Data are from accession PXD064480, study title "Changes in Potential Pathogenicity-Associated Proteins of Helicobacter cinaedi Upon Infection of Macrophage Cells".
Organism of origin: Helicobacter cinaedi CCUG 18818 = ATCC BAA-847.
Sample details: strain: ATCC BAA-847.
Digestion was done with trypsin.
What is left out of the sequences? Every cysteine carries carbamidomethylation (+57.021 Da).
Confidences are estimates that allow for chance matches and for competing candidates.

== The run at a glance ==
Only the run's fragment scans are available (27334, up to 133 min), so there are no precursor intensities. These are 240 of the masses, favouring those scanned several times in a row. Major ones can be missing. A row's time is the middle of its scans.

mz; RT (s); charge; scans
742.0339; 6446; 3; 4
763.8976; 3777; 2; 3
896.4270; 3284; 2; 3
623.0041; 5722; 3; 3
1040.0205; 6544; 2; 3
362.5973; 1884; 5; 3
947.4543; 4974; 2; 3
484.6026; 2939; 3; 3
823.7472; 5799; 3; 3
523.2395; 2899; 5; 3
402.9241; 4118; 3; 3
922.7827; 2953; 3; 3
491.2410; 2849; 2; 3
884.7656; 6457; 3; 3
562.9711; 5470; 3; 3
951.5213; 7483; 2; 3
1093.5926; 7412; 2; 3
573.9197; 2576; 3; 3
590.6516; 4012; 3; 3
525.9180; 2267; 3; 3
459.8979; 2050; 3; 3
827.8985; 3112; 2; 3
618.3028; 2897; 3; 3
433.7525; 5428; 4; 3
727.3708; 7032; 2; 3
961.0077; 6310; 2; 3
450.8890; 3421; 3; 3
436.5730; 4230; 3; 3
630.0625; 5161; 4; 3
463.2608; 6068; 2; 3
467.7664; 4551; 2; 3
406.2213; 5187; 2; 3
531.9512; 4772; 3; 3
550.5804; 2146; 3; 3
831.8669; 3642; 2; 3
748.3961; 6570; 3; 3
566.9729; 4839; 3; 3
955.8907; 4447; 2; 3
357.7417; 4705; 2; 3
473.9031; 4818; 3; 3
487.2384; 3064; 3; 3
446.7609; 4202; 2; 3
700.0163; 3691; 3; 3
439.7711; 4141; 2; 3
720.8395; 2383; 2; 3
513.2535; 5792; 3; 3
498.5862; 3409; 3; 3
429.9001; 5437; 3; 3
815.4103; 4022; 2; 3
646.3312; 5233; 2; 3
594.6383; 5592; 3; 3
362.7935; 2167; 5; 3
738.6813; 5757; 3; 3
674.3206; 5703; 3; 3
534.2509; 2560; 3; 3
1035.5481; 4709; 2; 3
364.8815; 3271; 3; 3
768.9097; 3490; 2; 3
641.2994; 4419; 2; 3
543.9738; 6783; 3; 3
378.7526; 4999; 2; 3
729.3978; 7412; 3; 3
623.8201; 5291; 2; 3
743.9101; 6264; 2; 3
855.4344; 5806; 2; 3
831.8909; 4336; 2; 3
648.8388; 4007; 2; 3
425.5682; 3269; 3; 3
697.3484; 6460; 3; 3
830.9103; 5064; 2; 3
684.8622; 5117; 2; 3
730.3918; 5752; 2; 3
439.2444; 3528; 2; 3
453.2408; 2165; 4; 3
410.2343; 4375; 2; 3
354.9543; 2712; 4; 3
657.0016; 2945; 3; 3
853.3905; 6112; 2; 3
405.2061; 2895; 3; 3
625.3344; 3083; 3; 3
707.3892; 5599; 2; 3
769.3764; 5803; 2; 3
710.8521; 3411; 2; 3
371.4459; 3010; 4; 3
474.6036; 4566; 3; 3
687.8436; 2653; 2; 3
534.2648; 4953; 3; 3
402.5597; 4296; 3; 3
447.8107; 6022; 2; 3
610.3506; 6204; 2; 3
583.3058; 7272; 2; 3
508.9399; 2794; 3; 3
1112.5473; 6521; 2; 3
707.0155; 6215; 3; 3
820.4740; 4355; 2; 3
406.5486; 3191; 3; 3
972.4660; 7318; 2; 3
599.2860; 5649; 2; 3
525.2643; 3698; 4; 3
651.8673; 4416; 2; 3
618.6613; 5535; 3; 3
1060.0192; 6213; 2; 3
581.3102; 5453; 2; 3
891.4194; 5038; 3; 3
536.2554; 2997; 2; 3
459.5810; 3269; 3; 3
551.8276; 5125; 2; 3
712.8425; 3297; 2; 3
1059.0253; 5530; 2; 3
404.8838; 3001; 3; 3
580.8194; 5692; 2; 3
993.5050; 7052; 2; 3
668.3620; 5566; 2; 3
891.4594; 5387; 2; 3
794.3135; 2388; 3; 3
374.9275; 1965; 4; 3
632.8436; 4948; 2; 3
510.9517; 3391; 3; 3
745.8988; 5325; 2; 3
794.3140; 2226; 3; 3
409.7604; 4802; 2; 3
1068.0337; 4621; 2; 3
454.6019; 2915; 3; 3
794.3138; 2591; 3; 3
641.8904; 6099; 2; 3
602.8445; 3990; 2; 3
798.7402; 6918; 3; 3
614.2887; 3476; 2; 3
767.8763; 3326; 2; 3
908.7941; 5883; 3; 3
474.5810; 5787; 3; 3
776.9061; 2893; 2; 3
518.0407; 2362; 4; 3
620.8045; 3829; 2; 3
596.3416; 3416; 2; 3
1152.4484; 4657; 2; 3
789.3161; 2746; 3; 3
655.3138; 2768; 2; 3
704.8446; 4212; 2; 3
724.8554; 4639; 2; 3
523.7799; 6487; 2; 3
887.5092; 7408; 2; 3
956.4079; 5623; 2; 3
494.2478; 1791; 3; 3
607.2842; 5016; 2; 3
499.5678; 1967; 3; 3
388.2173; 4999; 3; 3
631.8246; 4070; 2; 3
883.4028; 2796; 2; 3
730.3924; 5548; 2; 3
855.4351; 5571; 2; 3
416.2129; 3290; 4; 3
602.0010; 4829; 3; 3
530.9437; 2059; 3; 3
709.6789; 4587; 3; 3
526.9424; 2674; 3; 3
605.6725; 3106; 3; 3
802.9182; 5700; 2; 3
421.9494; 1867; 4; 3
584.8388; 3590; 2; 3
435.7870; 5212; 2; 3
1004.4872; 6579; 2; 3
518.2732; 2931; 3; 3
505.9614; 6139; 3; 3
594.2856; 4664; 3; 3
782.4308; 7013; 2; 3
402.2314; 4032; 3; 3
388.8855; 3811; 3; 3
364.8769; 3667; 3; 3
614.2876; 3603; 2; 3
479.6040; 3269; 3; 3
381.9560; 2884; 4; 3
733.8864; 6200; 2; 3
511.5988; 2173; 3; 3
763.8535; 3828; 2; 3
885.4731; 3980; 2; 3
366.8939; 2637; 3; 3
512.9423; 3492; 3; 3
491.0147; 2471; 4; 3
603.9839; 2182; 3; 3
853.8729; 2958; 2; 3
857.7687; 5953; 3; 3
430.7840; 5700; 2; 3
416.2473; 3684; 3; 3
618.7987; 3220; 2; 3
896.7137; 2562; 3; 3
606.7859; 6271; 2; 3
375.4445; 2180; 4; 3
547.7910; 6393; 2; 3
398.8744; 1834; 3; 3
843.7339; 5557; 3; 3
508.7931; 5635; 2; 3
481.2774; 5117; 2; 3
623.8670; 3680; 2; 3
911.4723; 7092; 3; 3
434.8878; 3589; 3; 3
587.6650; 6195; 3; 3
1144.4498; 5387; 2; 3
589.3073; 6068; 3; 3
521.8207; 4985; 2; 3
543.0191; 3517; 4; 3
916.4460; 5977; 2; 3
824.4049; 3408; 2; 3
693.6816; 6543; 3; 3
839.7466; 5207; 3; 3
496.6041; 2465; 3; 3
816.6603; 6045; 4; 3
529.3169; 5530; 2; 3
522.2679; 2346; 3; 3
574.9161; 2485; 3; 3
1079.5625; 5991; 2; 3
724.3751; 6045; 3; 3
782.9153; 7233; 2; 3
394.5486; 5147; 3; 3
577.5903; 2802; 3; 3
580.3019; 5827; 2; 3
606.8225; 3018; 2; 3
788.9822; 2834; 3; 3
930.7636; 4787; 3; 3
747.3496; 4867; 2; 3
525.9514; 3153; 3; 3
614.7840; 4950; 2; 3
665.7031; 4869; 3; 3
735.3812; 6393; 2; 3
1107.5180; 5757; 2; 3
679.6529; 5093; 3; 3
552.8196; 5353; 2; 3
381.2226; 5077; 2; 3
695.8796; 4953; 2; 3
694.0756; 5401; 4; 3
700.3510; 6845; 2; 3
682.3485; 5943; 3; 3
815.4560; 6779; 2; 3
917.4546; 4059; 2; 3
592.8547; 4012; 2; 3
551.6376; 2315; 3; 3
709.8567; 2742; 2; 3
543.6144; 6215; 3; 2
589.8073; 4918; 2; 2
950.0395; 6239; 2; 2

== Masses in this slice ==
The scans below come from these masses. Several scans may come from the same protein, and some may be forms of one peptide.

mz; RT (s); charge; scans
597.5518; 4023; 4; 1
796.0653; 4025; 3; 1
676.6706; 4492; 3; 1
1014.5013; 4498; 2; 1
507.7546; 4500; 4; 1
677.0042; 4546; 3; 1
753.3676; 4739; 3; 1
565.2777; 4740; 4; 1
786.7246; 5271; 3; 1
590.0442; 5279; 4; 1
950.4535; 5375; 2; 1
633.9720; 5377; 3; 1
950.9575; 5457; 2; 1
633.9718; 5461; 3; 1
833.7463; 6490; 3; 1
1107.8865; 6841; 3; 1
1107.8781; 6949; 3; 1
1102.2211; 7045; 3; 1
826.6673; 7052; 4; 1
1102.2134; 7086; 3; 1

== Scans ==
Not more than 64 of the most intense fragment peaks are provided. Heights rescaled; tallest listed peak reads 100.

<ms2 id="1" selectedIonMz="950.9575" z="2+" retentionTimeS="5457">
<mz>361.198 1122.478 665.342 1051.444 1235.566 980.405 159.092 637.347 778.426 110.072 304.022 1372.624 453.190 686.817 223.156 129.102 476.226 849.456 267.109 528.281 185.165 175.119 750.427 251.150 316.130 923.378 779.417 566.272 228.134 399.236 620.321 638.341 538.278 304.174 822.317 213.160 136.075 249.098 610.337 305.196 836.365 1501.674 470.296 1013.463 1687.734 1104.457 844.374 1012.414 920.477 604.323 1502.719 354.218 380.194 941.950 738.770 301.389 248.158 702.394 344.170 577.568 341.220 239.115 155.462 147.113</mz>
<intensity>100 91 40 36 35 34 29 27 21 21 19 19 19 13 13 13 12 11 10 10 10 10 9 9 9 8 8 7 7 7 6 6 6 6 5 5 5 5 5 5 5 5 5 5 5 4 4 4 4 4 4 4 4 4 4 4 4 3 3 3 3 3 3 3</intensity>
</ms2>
ID: VIWEHIAAGTSGSDDWR at M+1 - very strong, 99%
From: Secreted protein (hcp, A0AAI8MNA1)
Peak assignments:
y(1)	175.12
y(2)	361.20
y(3)	476.23
y(8)	923.38
y(9)	980.41
y(10)	1051.44
y(11)	1122.48
y(12)	1235.57
y(13)	1372.62
y(13)^2	686.82
y(14)	1501.67
y(15)	1687.73
y(15)^2	844.37
b(2)	213.16
b(3)	399.24
b(4)	528.28
b(5)	665.34
b(6)	778.43
b(7)	849.46
y(2)-NH3	344.17
y(8)-H2O^2	453.19
y(11)-H2O	1104.46
a(2)	185.17
a(5)	637.35
a(6)	750.43
precursor-NH3^2	941.95
int HI-CO	223.16
int EH-CO	239.12
int EH-H2O	249.10
int HI	251.15
int EH	267.11
int WE	316.13
int EHI	380.19
int IWEH	566.27
imm. H	110.07
imm. W	159.09

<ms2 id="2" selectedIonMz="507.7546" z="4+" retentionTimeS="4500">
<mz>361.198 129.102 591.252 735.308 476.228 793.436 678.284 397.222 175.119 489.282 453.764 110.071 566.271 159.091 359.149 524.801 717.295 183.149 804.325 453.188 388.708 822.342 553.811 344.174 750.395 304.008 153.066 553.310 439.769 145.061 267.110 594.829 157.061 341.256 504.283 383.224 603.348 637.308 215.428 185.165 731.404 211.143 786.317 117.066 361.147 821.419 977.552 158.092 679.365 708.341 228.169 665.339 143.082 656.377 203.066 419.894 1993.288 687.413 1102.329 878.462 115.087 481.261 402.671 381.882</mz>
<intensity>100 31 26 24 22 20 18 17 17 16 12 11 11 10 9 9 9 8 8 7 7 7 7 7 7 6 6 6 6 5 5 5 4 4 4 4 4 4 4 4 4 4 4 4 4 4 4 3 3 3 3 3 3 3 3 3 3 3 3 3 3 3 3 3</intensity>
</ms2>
ID: KVIWEHIAAGTSGSDDWR - very strong, 99%
From: Secreted protein (hcp, A0AAI8MNA1)
Peak assignments:
y(1)	175.12
y(2)	361.20
y(3)	476.23
y(4)	591.25
y(5)	678.28
y(6)	735.31
y(7)	822.34
b(2)	228.17
b(3)	341.26
b(5)	656.38
b(6)	793.44
b(6)^2	397.22
b(7)^2	453.76
b(8)	977.55
b(8)^2	489.28
b(9)^2	524.80
b(10)^2	553.31
y(1)-NH3	158.09
y(2)-NH3	344.17
y(6)-H2O	717.30
y(6)-H2O^2	359.15
y(7)-H2O	804.33
y(7)-H2O^2	402.67
y(8)-H2O^2	453.19
b(2)-NH3	211.14
b(6)-NH3^2	388.71
b(11)-H2O^2	594.83
int AA-CO	115.09
int SG-CO	117.07
int AA	143.08
int SG	145.06
int SD	203.07
int EH	267.11
int IWEH	566.27
imm. H	110.07
imm. W	159.09
b(10)^2 isotope	553.81

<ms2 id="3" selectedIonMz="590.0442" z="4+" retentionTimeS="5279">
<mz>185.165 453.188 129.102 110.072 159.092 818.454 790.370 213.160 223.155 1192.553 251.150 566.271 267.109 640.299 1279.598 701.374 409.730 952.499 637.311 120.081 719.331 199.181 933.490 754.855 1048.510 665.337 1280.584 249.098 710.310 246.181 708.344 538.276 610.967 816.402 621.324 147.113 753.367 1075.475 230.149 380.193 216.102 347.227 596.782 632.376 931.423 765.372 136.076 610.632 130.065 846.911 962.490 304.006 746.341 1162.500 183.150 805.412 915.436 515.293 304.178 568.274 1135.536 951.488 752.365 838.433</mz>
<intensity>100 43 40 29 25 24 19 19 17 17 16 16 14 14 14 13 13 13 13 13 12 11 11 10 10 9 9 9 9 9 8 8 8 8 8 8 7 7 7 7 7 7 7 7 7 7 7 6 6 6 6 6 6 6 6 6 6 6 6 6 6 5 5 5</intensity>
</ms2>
ID: VIWEHIAAGTSGSDDWRETKV - very strong, 99%
From: Secreted protein (hcp, A0AAI8MNA1)
Peak assignments:
y(2)	246.18
y(3)	347.23
y(5)	632.38
y(6)	818.45
y(6)^2	409.73
y(7)	933.49
y(8)	1048.51
y(9)	1135.54
y(9)^2	568.27
y(10)	1192.55
y(10)^2	596.78
y(11)	1279.60
y(11)^2	640.30
y(13)^2	719.33
y(14)^2	754.86
y(15)^2	790.37
y(16)^2	846.91
y(17)^2	915.44
y(17)^3	610.63
y(20)^3	753.37
b(2)	213.16
b(5)	665.34
y(14)-NH3^2	746.34
a(2)	185.17
int HI-CO	223.16
int TK	230.15
int EH-H2O	249.10
int HI	251.15
int EH	267.11
int EHI	380.19
int WEH	453.19
int RETK	515.29
int IWEH	566.27
imm. H	110.07
imm. W	159.09
y(17)^3 isotope	610.97

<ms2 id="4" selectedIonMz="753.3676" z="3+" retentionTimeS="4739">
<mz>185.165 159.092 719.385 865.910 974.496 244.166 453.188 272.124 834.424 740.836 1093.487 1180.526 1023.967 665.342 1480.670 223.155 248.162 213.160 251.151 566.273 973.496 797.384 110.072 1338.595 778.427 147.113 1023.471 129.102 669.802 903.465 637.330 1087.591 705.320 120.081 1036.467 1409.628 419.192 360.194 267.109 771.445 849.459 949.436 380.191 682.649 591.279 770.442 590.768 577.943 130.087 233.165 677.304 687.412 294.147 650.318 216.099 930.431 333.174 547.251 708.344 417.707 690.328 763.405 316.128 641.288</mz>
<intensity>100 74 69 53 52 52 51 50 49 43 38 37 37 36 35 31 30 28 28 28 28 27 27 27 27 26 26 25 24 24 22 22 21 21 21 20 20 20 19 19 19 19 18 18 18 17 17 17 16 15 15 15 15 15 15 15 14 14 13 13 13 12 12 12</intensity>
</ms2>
Against scan 3, the neutral mass is about 99.07 Da lighter. The peaks in common include scan 3's b(2) and b(5). Shifted by that mass, divided by the ion's charge: scan 3's y(2) to 147.11 (y(1) here), y(3) to 248.16 (y(2) here), y(6) to 719.39 (y(5) here), y(6)^2 to 360.19 (y(5)^2 here), y(7) to 834.42 (y(6) here).
ID: VIWEHIAAGTSGSDDWRETK - very strong, 99%
From: Secreted protein (hcp, A0AAI8MNA1)
Peak assignments:
y(1)	147.11
y(2)	248.16
y(5)	719.39
y(5)^2	360.19
y(6)	834.42
y(6)^2	417.71
y(7)	949.44
y(8)	1036.47
y(9)	1093.49
y(9)^2	547.25
y(10)	1180.53
y(10)^2	590.77
y(11)^2	641.29
y(12)	1338.60
y(12)^2	669.80
y(13)	1409.63
y(13)^2	705.32
y(14)	1480.67
y(14)^2	740.84
y(15)^2	797.38
y(16)^2	865.91
y(17)^2	930.43
y(18)^2	1023.47
y(18)^3	682.65
b(2)	213.16
b(5)	665.34
b(5)^2	333.17
b(6)	778.43
b(7)	849.46
y(1)-H2O	129.10
y(1)-NH3	130.09
a(2)	185.17
int HI-CO	223.16
int HI	251.15
int EH	267.11
int WE	316.13
int EHI	380.19
int WEH	453.19
int IWEH	566.27
imm. H	110.07
imm. W	159.09
y(18)^2 isotope	1023.97

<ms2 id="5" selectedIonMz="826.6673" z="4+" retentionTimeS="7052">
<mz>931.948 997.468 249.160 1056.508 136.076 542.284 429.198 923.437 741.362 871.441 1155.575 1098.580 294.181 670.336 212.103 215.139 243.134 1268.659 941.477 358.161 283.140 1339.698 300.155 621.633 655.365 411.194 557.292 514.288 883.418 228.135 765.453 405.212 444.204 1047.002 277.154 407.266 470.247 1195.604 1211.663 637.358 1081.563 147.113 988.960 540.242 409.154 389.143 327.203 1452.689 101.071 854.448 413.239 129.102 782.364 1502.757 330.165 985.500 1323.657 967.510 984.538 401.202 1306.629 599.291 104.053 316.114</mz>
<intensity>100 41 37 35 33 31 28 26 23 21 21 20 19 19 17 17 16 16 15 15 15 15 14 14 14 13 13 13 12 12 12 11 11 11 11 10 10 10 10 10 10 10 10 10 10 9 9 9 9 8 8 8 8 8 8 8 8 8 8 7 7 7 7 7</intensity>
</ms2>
ID: LEDAIITDINLVMPNAQEQNNSDKTELFK - very strong, 99%
From: Secreted protein (hcp, A0AAI8MNA1)
Peak assignments:
y(1)	147.11
y(2)	294.18
y(3)	407.27
y(5)	637.36
y(6)	765.45
y(8)	967.51
y(9)	1081.56
y(10)	1195.60
y(11)	1323.66
y(12)	1452.69
y(15)^2	883.42
y(16)^2	931.95
y(16)^3	621.63
y(17)^2	997.47
y(18)^2	1047.00
b(2)	243.13
b(3)	358.16
b(4)	429.20
b(5)	542.28
b(6)	655.37
b(8)	871.44
b(10)	1098.58
b(11)	1211.66
y(1)-H2O	129.10
y(2)-NH3	277.15
y(11)-NH3	1306.63
y(13)-NH3^2	782.36
y(16)-NH3^2	923.44
y(17)-NH3^2	988.96
a(2)	215.14
a(3)	330.17
a(4)	401.20
a(5)	514.29
int PN	212.10
int IN	228.14
int PNA	283.14
int DAI	300.16
int EDA	316.11
int NLV	327.20
int DAII	413.24
int PNAQE	540.24
imm. Q	101.07
imm. M	104.05

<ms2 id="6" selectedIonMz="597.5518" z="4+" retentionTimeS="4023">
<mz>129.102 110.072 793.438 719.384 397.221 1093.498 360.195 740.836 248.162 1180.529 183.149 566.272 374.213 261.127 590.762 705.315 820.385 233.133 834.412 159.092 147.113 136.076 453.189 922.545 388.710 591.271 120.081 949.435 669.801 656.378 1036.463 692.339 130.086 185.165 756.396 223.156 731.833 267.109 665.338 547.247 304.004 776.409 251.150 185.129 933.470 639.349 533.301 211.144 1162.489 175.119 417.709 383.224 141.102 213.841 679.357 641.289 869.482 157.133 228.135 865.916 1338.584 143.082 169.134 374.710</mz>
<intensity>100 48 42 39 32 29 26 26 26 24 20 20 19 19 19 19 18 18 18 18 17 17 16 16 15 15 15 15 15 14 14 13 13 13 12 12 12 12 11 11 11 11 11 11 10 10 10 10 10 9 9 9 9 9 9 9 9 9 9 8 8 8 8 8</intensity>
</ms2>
ID: KVIWEHIAAGTSGSDDWRETK at M+1 - very strong, 99%
From: Secreted protein (hcp, A0AAI8MNA1)
Peak assignments:
y(1)	147.11
y(2)	248.16
y(4)	533.30
y(5)	719.38
y(5)^2	360.20
y(6)	834.41
y(6)^2	417.71
y(7)	949.44
y(8)	1036.46
y(9)	1093.50
y(9)^2	547.25
y(10)	1180.53
y(10)^2	590.76
y(11)^2	641.29
y(12)	1338.58
y(12)^2	669.80
y(13)^2	705.32
y(14)^2	740.84
y(16)^2	865.92
b(5)	656.38
b(6)	793.44
b(6)^2	397.22
y(1)-H2O	129.10
y(1)-NH3	130.09
y(14)-H2O^2	731.83
b(2)-NH3	211.14
b(5)-NH3	639.35
b(6)-NH3	776.41
b(6)-NH3^2	388.71
int AA	143.08
int IA-CO	157.13
int IA	185.13
int HI-CO	223.16
int HI	251.15
int EH	267.11
int WEH	453.19
int IWEH	566.27
imm. H	110.07
imm. W	159.09

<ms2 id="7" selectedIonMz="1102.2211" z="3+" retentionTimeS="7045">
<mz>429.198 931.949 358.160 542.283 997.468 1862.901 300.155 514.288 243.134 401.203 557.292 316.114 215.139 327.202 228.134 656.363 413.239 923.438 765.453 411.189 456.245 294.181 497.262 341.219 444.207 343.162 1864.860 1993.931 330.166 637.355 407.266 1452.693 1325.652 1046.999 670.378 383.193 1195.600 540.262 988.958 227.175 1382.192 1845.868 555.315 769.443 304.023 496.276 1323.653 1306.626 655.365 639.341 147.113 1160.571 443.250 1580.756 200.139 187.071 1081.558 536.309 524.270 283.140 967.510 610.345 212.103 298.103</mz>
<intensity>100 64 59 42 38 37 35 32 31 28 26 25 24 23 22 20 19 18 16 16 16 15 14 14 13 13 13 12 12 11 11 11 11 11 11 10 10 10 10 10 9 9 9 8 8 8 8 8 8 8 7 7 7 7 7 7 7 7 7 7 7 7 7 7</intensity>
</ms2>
ID: LEDAIITDINLVMPNAQEQNNSDKTELFK at M+1 - strong, 95%
From: Secreted protein (hcp, A0AAI8MNA1)
Peak assignments:
y(1)	147.11
y(2)	294.18
y(3)	407.27
y(4)	536.31
y(5)	637.36
y(6)	765.45
y(8)	967.51
y(9)	1081.56
y(10)	1195.60
y(11)	1323.65
y(12)	1452.69
y(13)	1580.76
y(16)	1862.90
y(16)^2	931.95
y(17)	1993.93
y(17)^2	997.47
y(18)^2	1047.00
y(20)^2	1160.57
b(2)	243.13
b(3)	358.16
b(4)	429.20
b(5)	542.28
b(6)	655.37
y(11)-NH3	1306.63
y(16)-NH3	1845.87
y(16)-NH3^2	923.44
y(17)-NH3^2	988.96
b(4)-H2O	411.19
b(5)-H2O	524.27
b(24)-NH3^2	1325.65
a(2)	215.14
a(3)	330.17
a(4)	401.20
a(5)	514.29
int DA	187.07
int IN-CO	200.14
int PN	212.10
int II	227.18
int IN	228.13
int PNA	283.14
int EDA-H2O	298.10
int DAI	300.16
int EDA	316.11
int NLV	327.20
int INL	341.22
int DIN	343.16
int DAII	413.24
int IITD	443.25
int TDIN	444.21
int DINL	456.25
b(6) isotope	656.36

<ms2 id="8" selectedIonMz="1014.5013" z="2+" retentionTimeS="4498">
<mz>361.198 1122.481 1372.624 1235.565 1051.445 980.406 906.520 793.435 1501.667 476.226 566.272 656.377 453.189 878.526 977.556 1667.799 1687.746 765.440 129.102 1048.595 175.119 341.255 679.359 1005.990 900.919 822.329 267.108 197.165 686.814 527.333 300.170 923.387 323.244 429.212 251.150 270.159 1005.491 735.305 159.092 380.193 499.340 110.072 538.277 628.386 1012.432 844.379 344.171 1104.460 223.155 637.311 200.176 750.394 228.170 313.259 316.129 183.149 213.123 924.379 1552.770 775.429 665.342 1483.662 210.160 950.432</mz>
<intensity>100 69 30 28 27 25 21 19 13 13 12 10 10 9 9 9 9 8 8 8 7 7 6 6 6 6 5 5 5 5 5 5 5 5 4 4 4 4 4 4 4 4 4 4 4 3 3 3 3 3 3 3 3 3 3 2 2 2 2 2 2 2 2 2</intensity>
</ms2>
The same neutral mass as scan 2, at another charge and at about the same time. Recurring here: that scan's b(3), b(5), b(6), b(8), y(1), y(2), y(3) and y(6).
ID: KVIWEHIAAGTSGSDDWR - very strong, 99%
From: Secreted protein (hcp, A0AAI8MNA1)
Peak assignments:
y(1)	175.12
y(2)	361.20
y(3)	476.23
y(6)	735.31
y(8)	923.39
y(9)	980.41
y(10)	1051.45
y(11)	1122.48
y(12)	1235.57
y(13)	1372.62
y(13)^2	686.81
y(14)	1501.67
y(15)	1687.75
y(15)^2	844.38
y(16)^2	900.92
b(2)	228.17
b(3)	341.26
b(4)	527.33
b(5)	656.38
b(6)	793.44
b(7)	906.52
b(8)	977.56
b(9)	1048.60
b(15)	1552.77
b(16)	1667.80
y(2)-NH3	344.17
y(14)-H2O	1483.66
b(2)-H2O	210.16
b(3)-H2O	323.24
b(6)-H2O	775.43
a(2)	200.18
a(3)	313.26
a(4)	499.34
a(5)	628.39
a(6)	765.44
a(7)	878.53
precursor-H2O^2	1005.49
precursor-NH3^2	1005.99
int HI-CO	223.16
int HI	251.15
int EH	267.11
int IW	300.17
int WE	316.13
int EHI	380.19
int IWE	429.21
int WEH	453.19
int IWEH	566.27
imm. H	110.07
imm. W	159.09

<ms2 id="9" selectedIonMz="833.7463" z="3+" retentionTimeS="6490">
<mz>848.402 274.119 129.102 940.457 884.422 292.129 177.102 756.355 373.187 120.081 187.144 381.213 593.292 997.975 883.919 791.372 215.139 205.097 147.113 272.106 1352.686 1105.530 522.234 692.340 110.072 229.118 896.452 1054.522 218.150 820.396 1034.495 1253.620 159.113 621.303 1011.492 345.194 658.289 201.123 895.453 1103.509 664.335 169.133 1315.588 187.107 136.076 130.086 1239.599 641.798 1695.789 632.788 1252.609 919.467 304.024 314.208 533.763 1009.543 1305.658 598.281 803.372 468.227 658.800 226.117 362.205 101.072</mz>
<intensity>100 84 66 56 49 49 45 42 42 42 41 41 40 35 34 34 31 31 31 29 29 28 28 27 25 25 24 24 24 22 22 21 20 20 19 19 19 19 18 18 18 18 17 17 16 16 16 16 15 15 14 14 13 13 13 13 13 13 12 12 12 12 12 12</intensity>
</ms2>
ID: not identified

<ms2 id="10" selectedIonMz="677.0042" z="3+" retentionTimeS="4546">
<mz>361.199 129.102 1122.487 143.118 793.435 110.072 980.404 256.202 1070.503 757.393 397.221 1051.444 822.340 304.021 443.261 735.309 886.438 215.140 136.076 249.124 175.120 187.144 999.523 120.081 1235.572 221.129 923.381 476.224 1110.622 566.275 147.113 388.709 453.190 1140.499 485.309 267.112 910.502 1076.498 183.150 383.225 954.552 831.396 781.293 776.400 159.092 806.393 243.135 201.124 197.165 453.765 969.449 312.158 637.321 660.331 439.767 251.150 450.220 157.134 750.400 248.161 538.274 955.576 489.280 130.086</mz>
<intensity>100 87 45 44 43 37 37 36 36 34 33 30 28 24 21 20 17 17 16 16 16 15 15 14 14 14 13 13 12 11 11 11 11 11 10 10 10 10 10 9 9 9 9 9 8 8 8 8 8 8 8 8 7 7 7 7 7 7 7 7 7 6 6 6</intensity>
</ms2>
ID: KVIWEHIAAGTSGSDDWR at M+1 - very strong, 99%
From: Secreted protein (hcp, A0AAI8MNA1)
Peak assignments:
y(1)	175.12
y(2)	361.20
y(3)	476.22
y(6)	735.31
y(7)	822.34
y(8)	923.38
y(9)	980.40
y(10)	1051.44
y(11)	1122.49
y(12)	1235.57
b(6)	793.44
b(6)^2	397.22
b(7)^2	453.77
b(8)^2	489.28
y(8)-H2O^2	453.19
b(6)-NH3	776.40
b(6)-NH3^2	388.71
int HI	251.15
int IWEH	566.28
imm. H	110.07
imm. W	159.09

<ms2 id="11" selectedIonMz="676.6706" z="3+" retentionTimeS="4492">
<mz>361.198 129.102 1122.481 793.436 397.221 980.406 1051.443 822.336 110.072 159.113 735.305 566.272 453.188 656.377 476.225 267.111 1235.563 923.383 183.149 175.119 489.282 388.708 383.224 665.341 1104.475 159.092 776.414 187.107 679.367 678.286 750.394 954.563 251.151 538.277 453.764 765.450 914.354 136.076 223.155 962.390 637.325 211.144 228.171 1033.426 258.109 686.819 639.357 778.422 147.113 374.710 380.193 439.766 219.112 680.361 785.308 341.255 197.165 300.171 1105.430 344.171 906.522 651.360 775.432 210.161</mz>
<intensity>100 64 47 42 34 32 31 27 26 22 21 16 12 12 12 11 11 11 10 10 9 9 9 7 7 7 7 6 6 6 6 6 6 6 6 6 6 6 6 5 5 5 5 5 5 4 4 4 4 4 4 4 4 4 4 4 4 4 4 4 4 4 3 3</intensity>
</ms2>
The same neutral mass as scan 2, in a different charge state and at about the same time. Recurring here: scan 2's b(7)^2, b(8)^2, y(1), y(2), y(3), y(5), y(6) and y(7).
ID: KVIWEHIAAGTSGSDDWR - very strong, 99%
From: Secreted protein (hcp, A0AAI8MNA1)
Peak assignments:
y(1)	175.12
y(2)	361.20
y(3)	476.23
y(5)	678.29
y(6)	735.31
y(7)	822.34
y(8)	923.38
y(9)	980.41
y(10)	1051.44
y(11)	1122.48
y(12)	1235.56
y(13)^2	686.82
b(2)	228.17
b(3)	341.26
b(5)	656.38
b(6)	793.44
b(6)^2	397.22
b(7)	906.52
b(7)^2	453.76
b(8)^2	489.28
y(2)-NH3	344.17
y(8)-H2O^2	453.19
y(9)-H2O	962.39
y(10)-H2O	1033.43
y(11)-H2O	1104.48
b(2)-H2O	210.16
b(2)-NH3	211.14
b(6)-H2O	775.43
b(6)-NH3	776.41
b(6)-NH3^2	388.71
int HI-CO	223.16
int HI	251.15
int EH	267.11
int IW	300.17
int EHI	380.19
int IWEH	566.27
imm. H	110.07
imm. W	159.09

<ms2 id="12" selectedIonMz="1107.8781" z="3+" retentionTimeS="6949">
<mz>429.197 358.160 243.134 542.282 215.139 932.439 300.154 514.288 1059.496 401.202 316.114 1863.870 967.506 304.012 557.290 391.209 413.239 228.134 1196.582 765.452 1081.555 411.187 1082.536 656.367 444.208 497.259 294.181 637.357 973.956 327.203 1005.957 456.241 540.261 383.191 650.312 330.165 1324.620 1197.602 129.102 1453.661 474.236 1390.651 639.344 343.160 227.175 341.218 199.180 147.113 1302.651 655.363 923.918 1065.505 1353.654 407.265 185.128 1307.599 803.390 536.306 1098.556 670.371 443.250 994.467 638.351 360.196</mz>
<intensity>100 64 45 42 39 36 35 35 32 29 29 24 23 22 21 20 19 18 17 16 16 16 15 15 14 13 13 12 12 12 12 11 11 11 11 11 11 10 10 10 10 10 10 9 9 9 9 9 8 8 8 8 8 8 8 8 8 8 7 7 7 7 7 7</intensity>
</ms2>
ID: LEDAIITDINLVM(+15.99)PNAQEQNN(+0.98)SDKTELFK at M+1 - moderate, 75%; or LEDAIITDINLVM(+15.99)PNAQEQN(+0.98)NSDKTELFK at M+1 - very weak, 15%
From: Secreted protein (hcp, A0AAI8MNA1)
Peak assignments (top candidate):
y(1)	147.11
y(2)	294.18
y(3)	407.27
y(4)	536.31
y(5)	637.36
y(6)	765.45
y(8)	967.51
y(9)	1082.54
y(10)	1196.58
y(16)	1863.87
y(16)^2	932.44
y(17)^2	1005.96
b(2)	243.13
b(3)	358.16
b(4)	429.20
b(5)	542.28
b(6)	655.36
y(1)-H2O	129.10
y(9)-NH3	1065.51
y(11)-NH3	1307.60
y(16)-NH3^2	923.92
y(17)-CH4SO^2	973.96
b(4)-H2O	411.19
a(2)	215.14
a(3)	330.17
a(4)	401.20
a(5)	514.29
int AI	185.13
int II-CO	199.18
int II	227.18
int IN	228.13
int DAI	300.15
int EDA	316.11
int NLV	327.20
int INL	341.22
int DIN	343.16
int LVM(+15.99)	360.20
int DAII	413.24
int IITD	443.25
int TDIN	444.21
int DINL	456.24
int NLVM(+15.99)	474.24
b(6) isotope	656.37

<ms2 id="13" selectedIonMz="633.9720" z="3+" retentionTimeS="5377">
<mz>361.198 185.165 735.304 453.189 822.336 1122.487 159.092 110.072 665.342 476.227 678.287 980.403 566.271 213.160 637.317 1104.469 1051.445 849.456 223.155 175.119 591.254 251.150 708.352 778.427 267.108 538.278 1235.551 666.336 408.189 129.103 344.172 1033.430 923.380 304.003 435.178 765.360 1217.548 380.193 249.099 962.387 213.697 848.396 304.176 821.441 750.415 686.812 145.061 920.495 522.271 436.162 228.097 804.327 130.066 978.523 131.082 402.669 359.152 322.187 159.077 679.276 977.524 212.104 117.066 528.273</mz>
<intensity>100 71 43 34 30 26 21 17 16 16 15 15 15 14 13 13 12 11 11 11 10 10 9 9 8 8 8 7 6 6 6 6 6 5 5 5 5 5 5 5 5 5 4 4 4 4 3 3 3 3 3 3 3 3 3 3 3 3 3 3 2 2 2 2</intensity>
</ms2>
Against scan 8, this peptide measures about 128.09 Da lighter. Shared peaks include scan 8's y(3), y(6), y(8), y(9), y(10), y(11), y(12) and y(13)^2. Shifted by that mass: scan 8's b(3) to 213.16 (b(2) here), b(5) to 528.27 (b(4) here), b(6) to 665.34 (b(5) here), b(7) to 778.43 (b(6) here), b(8) to 849.46 (b(7) here).
ID: VIWEHIAAGTSGSDDWR - very strong, 99%
From: Secreted protein (hcp, A0AAI8MNA1)
Peak assignments:
y(1)	175.12
y(2)	361.20
y(3)	476.23
y(4)	591.25
y(5)	678.29
y(6)	735.30
y(7)	822.34
y(8)	923.38
y(9)	980.40
y(10)	1051.45
y(11)	1122.49
y(12)	1235.55
y(13)^2	686.81
b(2)	213.16
b(4)	528.27
b(5)	665.34
b(6)	778.43
b(7)	849.46
b(8)	920.50
b(9)	977.52
y(2)-NH3	344.17
y(6)-H2O^2	359.15
y(7)-H2O	804.33
y(7)-H2O^2	402.67
y(8)-H2O^2	453.19
y(9)-H2O	962.39
y(10)-H2O	1033.43
y(11)-H2O	1104.47
y(12)-H2O	1217.55
a(2)	185.17
int SG-CO	117.07
int GT-CO	131.08
int SG	145.06
int GT	159.08
int HI-CO	223.16
int EH-H2O	249.10
int HI	251.15
int EH	267.11
int HIA	322.19
int EHI	380.19
int IWEH	566.27
imm. H	110.07
imm. W	159.09
b(9) isotope	978.52

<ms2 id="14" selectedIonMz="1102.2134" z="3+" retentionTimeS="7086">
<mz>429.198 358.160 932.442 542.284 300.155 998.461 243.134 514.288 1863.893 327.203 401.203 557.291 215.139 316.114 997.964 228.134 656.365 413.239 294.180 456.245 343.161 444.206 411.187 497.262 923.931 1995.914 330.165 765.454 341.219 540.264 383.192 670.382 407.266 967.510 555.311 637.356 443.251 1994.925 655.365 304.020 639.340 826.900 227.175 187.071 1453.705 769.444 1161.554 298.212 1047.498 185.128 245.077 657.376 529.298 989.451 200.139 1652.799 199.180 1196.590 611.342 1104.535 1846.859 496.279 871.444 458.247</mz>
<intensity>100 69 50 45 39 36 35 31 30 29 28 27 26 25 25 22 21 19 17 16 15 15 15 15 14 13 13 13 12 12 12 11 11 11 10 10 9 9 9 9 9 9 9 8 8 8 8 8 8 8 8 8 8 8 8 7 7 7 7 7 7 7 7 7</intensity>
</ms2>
ID: LEDAIITDINLVMPNAQEQNN(+0.98)SDKTELFK - weak, 50%; or LEDAIITDINLVMPNAQEQN(+0.98)NSDKTELFK - weak, 50%
Localization is not certain.
From: Secreted protein (hcp, A0AAI8MNA1)
Peak assignments (top candidate):
y(2)	294.18
y(3)	407.27
y(5)	637.36
y(6)	765.45
y(8)	967.51
y(10)	1196.59
y(12)	1453.71
y(14)	1652.80
y(14)^2	826.90
y(16)	1863.89
y(16)^2	932.44
y(17)	1994.93
y(17)^2	997.96
y(18)^2	1047.50
b(2)	243.13
b(3)	358.16
b(4)	429.20
b(5)	542.28
b(6)	655.37
b(8)	871.44
y(16)-NH3	1846.86
y(16)-NH3^2	923.93
y(17)-NH3^2	989.45
b(4)-H2O	411.19
a(2)	215.14
a(3)	330.17
a(4)	401.20
a(5)	514.29
int AI	185.13
int DA	187.07
int II-CO	199.18
int IN-CO	200.14
int II	227.18
int IN	228.13
int ED	245.08
int AII	298.21
int DAI	300.16
int EDA	316.11
int NLV	327.20
int INL	341.22
int DIN	343.16
int DAII	413.24
int IITD	443.25
int DINL	456.25
int NLVM	458.25
y(17)^2 isotope	998.46
y(17) isotope	1995.91

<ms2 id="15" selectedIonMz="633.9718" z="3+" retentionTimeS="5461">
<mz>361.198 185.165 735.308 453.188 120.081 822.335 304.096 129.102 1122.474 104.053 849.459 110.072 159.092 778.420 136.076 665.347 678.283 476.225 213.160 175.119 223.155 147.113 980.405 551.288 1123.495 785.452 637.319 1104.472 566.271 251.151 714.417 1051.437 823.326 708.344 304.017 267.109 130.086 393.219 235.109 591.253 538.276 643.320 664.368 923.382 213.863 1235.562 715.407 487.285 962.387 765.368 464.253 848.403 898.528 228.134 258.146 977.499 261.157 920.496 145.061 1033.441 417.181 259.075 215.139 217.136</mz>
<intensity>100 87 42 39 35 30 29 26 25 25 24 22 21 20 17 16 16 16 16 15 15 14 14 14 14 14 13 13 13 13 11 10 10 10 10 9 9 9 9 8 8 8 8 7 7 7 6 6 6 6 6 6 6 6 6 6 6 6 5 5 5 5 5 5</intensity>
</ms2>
Same precursor as scan 13. The peaks in common include that scan's y(5), y(6), y(7), y(8), y(9), y(10), y(11) and y(12).
ID: VIWEHIAAGTSGSDDWR - very strong, 99%
From: Secreted protein (hcp, A0AAI8MNA1)
Peak assignments:
y(1)	175.12
y(2)	361.20
y(3)	476.23
y(4)	591.25
y(5)	678.28
y(6)	735.31
y(7)	822.34
y(8)	923.38
y(9)	980.41
y(10)	1051.44
y(11)	1122.47
y(12)	1235.56
b(2)	213.16
b(6)	778.42
b(7)	849.46
b(8)	920.50
y(8)-H2O^2	453.19
y(9)-H2O	962.39
y(11)-H2O	1104.47
a(2)	185.17
int SG	145.06
int HI-CO	223.16
int HI	251.15
int EH	267.11
int IWEH	566.27
imm. H	110.07
imm. W	159.09
Probably mixed in: DGMLANLSAM(+15.99)VK (2+), giving y(1) 147.11, b(3) 304.10, y(3) 393.22, b(4) 417.18, y(4) 464.25, y(5) 551.29, y(6) 664.37

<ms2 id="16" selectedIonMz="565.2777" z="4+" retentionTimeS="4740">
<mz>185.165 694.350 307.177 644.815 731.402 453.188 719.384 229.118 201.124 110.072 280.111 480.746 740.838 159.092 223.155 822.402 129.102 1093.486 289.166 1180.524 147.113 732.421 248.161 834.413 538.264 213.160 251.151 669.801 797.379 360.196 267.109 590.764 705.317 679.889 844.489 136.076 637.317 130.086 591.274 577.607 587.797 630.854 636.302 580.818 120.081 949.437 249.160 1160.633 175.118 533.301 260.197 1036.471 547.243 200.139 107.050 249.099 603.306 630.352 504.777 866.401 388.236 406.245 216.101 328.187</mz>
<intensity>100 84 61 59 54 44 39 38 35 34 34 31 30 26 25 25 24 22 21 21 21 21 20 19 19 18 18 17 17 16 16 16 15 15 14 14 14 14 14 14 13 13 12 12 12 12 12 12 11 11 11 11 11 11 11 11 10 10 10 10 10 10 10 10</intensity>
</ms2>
The same neutral mass as scan 4, at another charge and at about the same time. Recurring here: that scan's y(9), y(9)^2, y(10), y(10)^2, y(12)^2, y(13)^2, y(14)^2 and y(15)^2.
ID: VIWEHIAAGTSGSDDWRETK - very strong, 99%
From: Secreted protein (hcp, A0AAI8MNA1)
Peak assignments:
y(1)	147.11
y(2)	248.16
y(4)	533.30
y(5)	719.38
y(5)^2	360.20
y(6)	834.41
y(7)	949.44
y(8)	1036.47
y(9)	1093.49
y(9)^2	547.24
y(10)	1180.52
y(10)^2	590.76
y(12)^2	669.80
y(13)^2	705.32
y(14)^2	740.84
y(15)^2	797.38
y(16)^3	577.61
b(2)	213.16
y(1)-H2O	129.10
y(1)-NH3	130.09
a(2)	185.17
int WEH	453.19
imm. H	110.07
imm. W	159.09

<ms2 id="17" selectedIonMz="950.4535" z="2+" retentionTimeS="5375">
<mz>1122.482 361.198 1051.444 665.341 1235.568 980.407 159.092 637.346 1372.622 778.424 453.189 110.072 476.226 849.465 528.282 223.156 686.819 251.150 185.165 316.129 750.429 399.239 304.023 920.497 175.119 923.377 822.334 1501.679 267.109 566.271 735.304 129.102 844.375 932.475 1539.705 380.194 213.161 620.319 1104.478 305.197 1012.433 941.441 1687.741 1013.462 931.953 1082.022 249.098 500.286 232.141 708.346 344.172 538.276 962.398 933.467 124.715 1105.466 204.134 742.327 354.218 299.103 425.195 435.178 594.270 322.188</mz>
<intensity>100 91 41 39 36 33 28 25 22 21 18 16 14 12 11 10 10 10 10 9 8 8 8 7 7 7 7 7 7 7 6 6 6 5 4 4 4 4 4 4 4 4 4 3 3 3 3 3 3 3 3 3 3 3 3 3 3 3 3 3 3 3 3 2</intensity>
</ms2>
The same neutral mass as scan 15, at another charge. Shared peaks include scan 15's y(3), y(6), y(7), y(8), y(9), y(10), y(11) and y(12).
ID: VIWEHIAAGTSGSDDWR - very strong, 99%
From: Secreted protein (hcp, A0AAI8MNA1)
Peak assignments:
y(1)	175.12
y(2)	361.20
y(3)	476.23
y(6)	735.30
y(7)	822.33
y(8)	923.38
y(9)	980.41
y(10)	1051.44
y(11)	1122.48
y(12)	1235.57
y(13)	1372.62
y(13)^2	686.82
y(14)	1501.68
y(15)	1687.74
y(15)^2	844.38
b(2)	213.16
b(3)	399.24
b(4)	528.28
b(5)	665.34
b(6)	778.42
b(7)	849.47
b(8)	920.50
b(15)	1539.71
y(2)-NH3	344.17
y(8)-H2O^2	453.19
y(9)-H2O	962.40
y(11)-H2O	1104.48
y(11)-NH3	1105.47
y(14)-H2O^2	742.33
a(2)	185.17
a(4)	500.29
a(5)	637.35
a(6)	750.43
precursor-H2O^2	941.44
int HI-CO	223.16
int EH-H2O	249.10
int HI	251.15
int EH	267.11
int WE	316.13
int HIA	322.19
int EHI	380.19
int IWEH	566.27
imm. H	110.07
imm. W	159.09

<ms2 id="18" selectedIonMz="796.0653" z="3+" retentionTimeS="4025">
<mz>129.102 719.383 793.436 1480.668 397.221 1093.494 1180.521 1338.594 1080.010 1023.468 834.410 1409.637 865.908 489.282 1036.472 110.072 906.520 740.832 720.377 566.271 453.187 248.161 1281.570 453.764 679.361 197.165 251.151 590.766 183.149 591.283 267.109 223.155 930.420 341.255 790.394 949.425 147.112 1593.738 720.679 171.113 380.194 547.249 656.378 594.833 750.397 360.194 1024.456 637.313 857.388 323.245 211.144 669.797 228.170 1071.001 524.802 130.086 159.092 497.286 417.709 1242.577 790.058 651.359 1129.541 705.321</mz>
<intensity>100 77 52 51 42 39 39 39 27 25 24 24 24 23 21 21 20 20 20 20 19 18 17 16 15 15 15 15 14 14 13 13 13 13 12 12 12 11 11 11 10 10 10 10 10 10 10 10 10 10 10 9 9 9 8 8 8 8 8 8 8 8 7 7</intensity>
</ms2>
Compared with scan 16, this peptide measures about 128.09 Da heavier. Recurring here: that scan's y(8), y(9), y(9)^2, y(10), y(10)^2, y(12)^2, y(13)^2 and y(14)^2. Shifted by that mass: that scan's b(2) to 341.26 (b(3) here).
ID: KVIWEHIAAGTSGSDDWRETK - very strong, 99%
From: Secreted protein (hcp, A0AAI8MNA1)
Peak assignments:
y(1)	147.11
y(2)	248.16
y(5)	719.38
y(5)^2	360.19
y(6)	834.41
y(6)^2	417.71
y(8)	1036.47
y(9)	1093.49
y(9)^2	547.25
y(10)	1180.52
y(10)^2	590.77
y(11)	1281.57
y(12)	1338.59
y(12)^2	669.80
y(13)	1409.64
y(13)^2	705.32
y(14)	1480.67
y(14)^2	740.83
y(15)	1593.74
y(16)^2	865.91
y(17)^2	930.42
y(18)^2	1023.47
y(19)^2	1080.01
y(20)^2	1129.54
b(2)	228.17
b(3)	341.26
b(5)	656.38
b(6)	793.44
b(6)^2	397.22
b(7)	906.52
b(7)^2	453.76
b(8)^2	489.28
b(9)^2	524.80
y(1)-H2O	129.10
y(1)-NH3	130.09
y(16)-NH3^2	857.39
y(19)-H2O^2	1071.00
b(2)-NH3	211.14
b(3)-H2O	323.25
b(11)-H2O^2	594.83
precursor-H2O^3	790.06
precursor-NH3^3	790.39
int HI-CO	223.16
int HI	251.15
int EH	267.11
int EHI	380.19
int WEH	453.19
int IWEH	566.27
imm. H	110.07
imm. W	159.09

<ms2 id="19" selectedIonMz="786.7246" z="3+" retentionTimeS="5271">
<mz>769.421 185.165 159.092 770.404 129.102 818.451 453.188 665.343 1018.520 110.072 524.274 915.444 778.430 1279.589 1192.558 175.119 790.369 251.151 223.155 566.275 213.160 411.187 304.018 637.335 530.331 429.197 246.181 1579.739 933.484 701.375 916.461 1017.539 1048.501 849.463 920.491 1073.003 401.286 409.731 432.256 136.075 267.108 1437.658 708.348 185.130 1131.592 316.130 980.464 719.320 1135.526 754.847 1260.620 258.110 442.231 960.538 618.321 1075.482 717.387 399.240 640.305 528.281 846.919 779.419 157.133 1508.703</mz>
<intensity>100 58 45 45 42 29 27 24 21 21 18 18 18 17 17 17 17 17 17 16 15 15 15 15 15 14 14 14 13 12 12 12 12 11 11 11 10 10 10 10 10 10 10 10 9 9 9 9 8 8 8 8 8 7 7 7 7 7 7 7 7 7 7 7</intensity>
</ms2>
ID: VIWEHIAAGTSGSDDWRETKV at M+1 - very strong, 99%
From: Secreted protein (hcp, A0AAI8MNA1)
Peak assignments:
y(2)	246.18
y(6)	818.45
y(6)^2	409.73
y(7)	933.48
y(8)	1048.50
y(9)	1135.53
y(10)	1192.56
y(11)	1279.59
y(11)^2	640.31
y(13)	1437.66
y(13)^2	719.32
y(14)	1508.70
y(14)^2	754.85
y(15)	1579.74
y(15)^2	790.37
y(16)^2	846.92
y(17)^2	915.44
y(19)^2	1073.00
b(2)	213.16
b(3)	399.24
b(4)	528.28
b(5)	665.34
b(6)	778.43
b(7)	849.46
b(8)	920.49
y(7)-NH3	916.46
a(2)	185.17
int IA-CO	157.13
int IA	185.13
int HI-CO	223.16
int HI	251.15
int EH	267.11
int WE	316.13
int WEH	453.19
int IWEH	566.28
imm. H	110.07
imm. W	159.09

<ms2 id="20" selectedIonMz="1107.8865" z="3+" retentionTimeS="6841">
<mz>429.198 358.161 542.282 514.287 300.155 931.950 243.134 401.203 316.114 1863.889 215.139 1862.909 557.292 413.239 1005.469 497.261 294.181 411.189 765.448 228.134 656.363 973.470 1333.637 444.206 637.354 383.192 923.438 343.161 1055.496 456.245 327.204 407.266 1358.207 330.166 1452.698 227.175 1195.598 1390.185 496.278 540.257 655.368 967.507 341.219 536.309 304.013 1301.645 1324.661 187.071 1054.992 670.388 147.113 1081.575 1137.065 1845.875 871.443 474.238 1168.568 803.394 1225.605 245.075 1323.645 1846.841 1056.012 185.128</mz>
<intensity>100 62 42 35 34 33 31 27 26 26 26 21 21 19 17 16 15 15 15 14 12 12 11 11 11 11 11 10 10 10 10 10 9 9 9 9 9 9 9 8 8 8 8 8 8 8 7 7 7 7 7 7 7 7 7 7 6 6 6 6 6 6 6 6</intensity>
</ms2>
ID: LEDAIITDINLVM(+15.99)PNAQEQNNSDKTELFK at M+2 - weak, 50%; or LEDAIITDIN(+0.98)LVM(+15.99)PNAQEQNNSDKTELFK at M+1 - weak, 50%
Deamidation and a 13C precursor both add about 1 Da.
From: Secreted protein (hcp, A0AAI8MNA1)
Peak assignments (top candidate):
y(1)	147.11
y(2)	294.18
y(3)	407.27
y(4)	536.31
y(5)	637.35
y(6)	765.45
y(8)	967.51
y(10)	1195.60
y(11)	1323.65
y(12)	1452.70
y(16)	1862.91
y(16)^2	931.95
y(17)^2	1005.47
y(18)^2	1054.99
y(20)^2	1168.57
b(2)	243.13
b(3)	358.16
b(4)	429.20
b(5)	542.28
b(6)	655.37
b(8)	871.44
y(16)-NH3	1845.88
y(16)-NH3^2	923.44
y(17)-CH4SO^2	973.47
b(4)-H2O	411.19
b(24)-NH3^2	1333.64
a(2)	215.14
a(3)	330.17
a(4)	401.20
a(5)	514.29
int AI	185.13
int DA	187.07
int II	227.18
int IN	228.13
int ED	245.08
int DAI	300.16
int EDA	316.11
int NLV	327.20
int INL	341.22
int DIN	343.16
int DAII	413.24
int TDIN	444.21
int DINL	456.25
int NLVM(+15.99)	474.24
y(18)^2 isotope	1055.50

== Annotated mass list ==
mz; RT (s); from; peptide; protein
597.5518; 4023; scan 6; KVIWEHIAAGTSGSDDWRETK at M+1; hcp
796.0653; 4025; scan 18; KVIWEHIAAGTSGSDDWRETK; hcp
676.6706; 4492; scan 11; KVIWEHIAAGTSGSDDWR; hcp
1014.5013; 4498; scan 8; KVIWEHIAAGTSGSDDWR; hcp
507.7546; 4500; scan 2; KVIWEHIAAGTSGSDDWR; hcp
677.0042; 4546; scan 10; KVIWEHIAAGTSGSDDWR at M+1; hcp
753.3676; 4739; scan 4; VIWEHIAAGTSGSDDWRETK; hcp
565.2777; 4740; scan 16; VIWEHIAAGTSGSDDWRETK; hcp
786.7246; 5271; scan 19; VIWEHIAAGTSGSDDWRETKV at M+1; hcp
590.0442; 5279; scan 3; VIWEHIAAGTSGSDDWRETKV; hcp
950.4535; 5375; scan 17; VIWEHIAAGTSGSDDWR; hcp
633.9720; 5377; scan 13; VIWEHIAAGTSGSDDWR; hcp
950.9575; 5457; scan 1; VIWEHIAAGTSGSDDWR at M+1; hcp
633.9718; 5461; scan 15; VIWEHIAAGTSGSDDWR; hcp
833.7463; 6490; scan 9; unknown; -
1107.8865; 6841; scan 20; LEDAIITDINLVM(+15.99)PNAQEQNNSDKTELFK at M+2 (uncertain); hcp
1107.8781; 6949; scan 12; LEDAIITDINLVM(+15.99)PNAQEQNN(+0.98)SDKTELFK at M+1 (uncertain); hcp
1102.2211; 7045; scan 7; LEDAIITDINLVMPNAQEQNNSDKTELFK at M+1; hcp
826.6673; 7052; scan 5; LEDAIITDINLVMPNAQEQNNSDKTELFK; hcp
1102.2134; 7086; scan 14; LEDAIITDINLVMPNAQEQNN(+0.98)SDKTELFK (site uncertain); hcp

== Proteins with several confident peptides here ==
- Scans 1, 2, 3, 4, 5, 6, 7, 8, 10, 11, 12, 13, 14, 15, 16, 17, 18, 19 and 20: 6 peptides of Secreted protein (hcp, A0AAI8MNA1). These scans cover residues 115-143 and 150-171 of its 171 residues.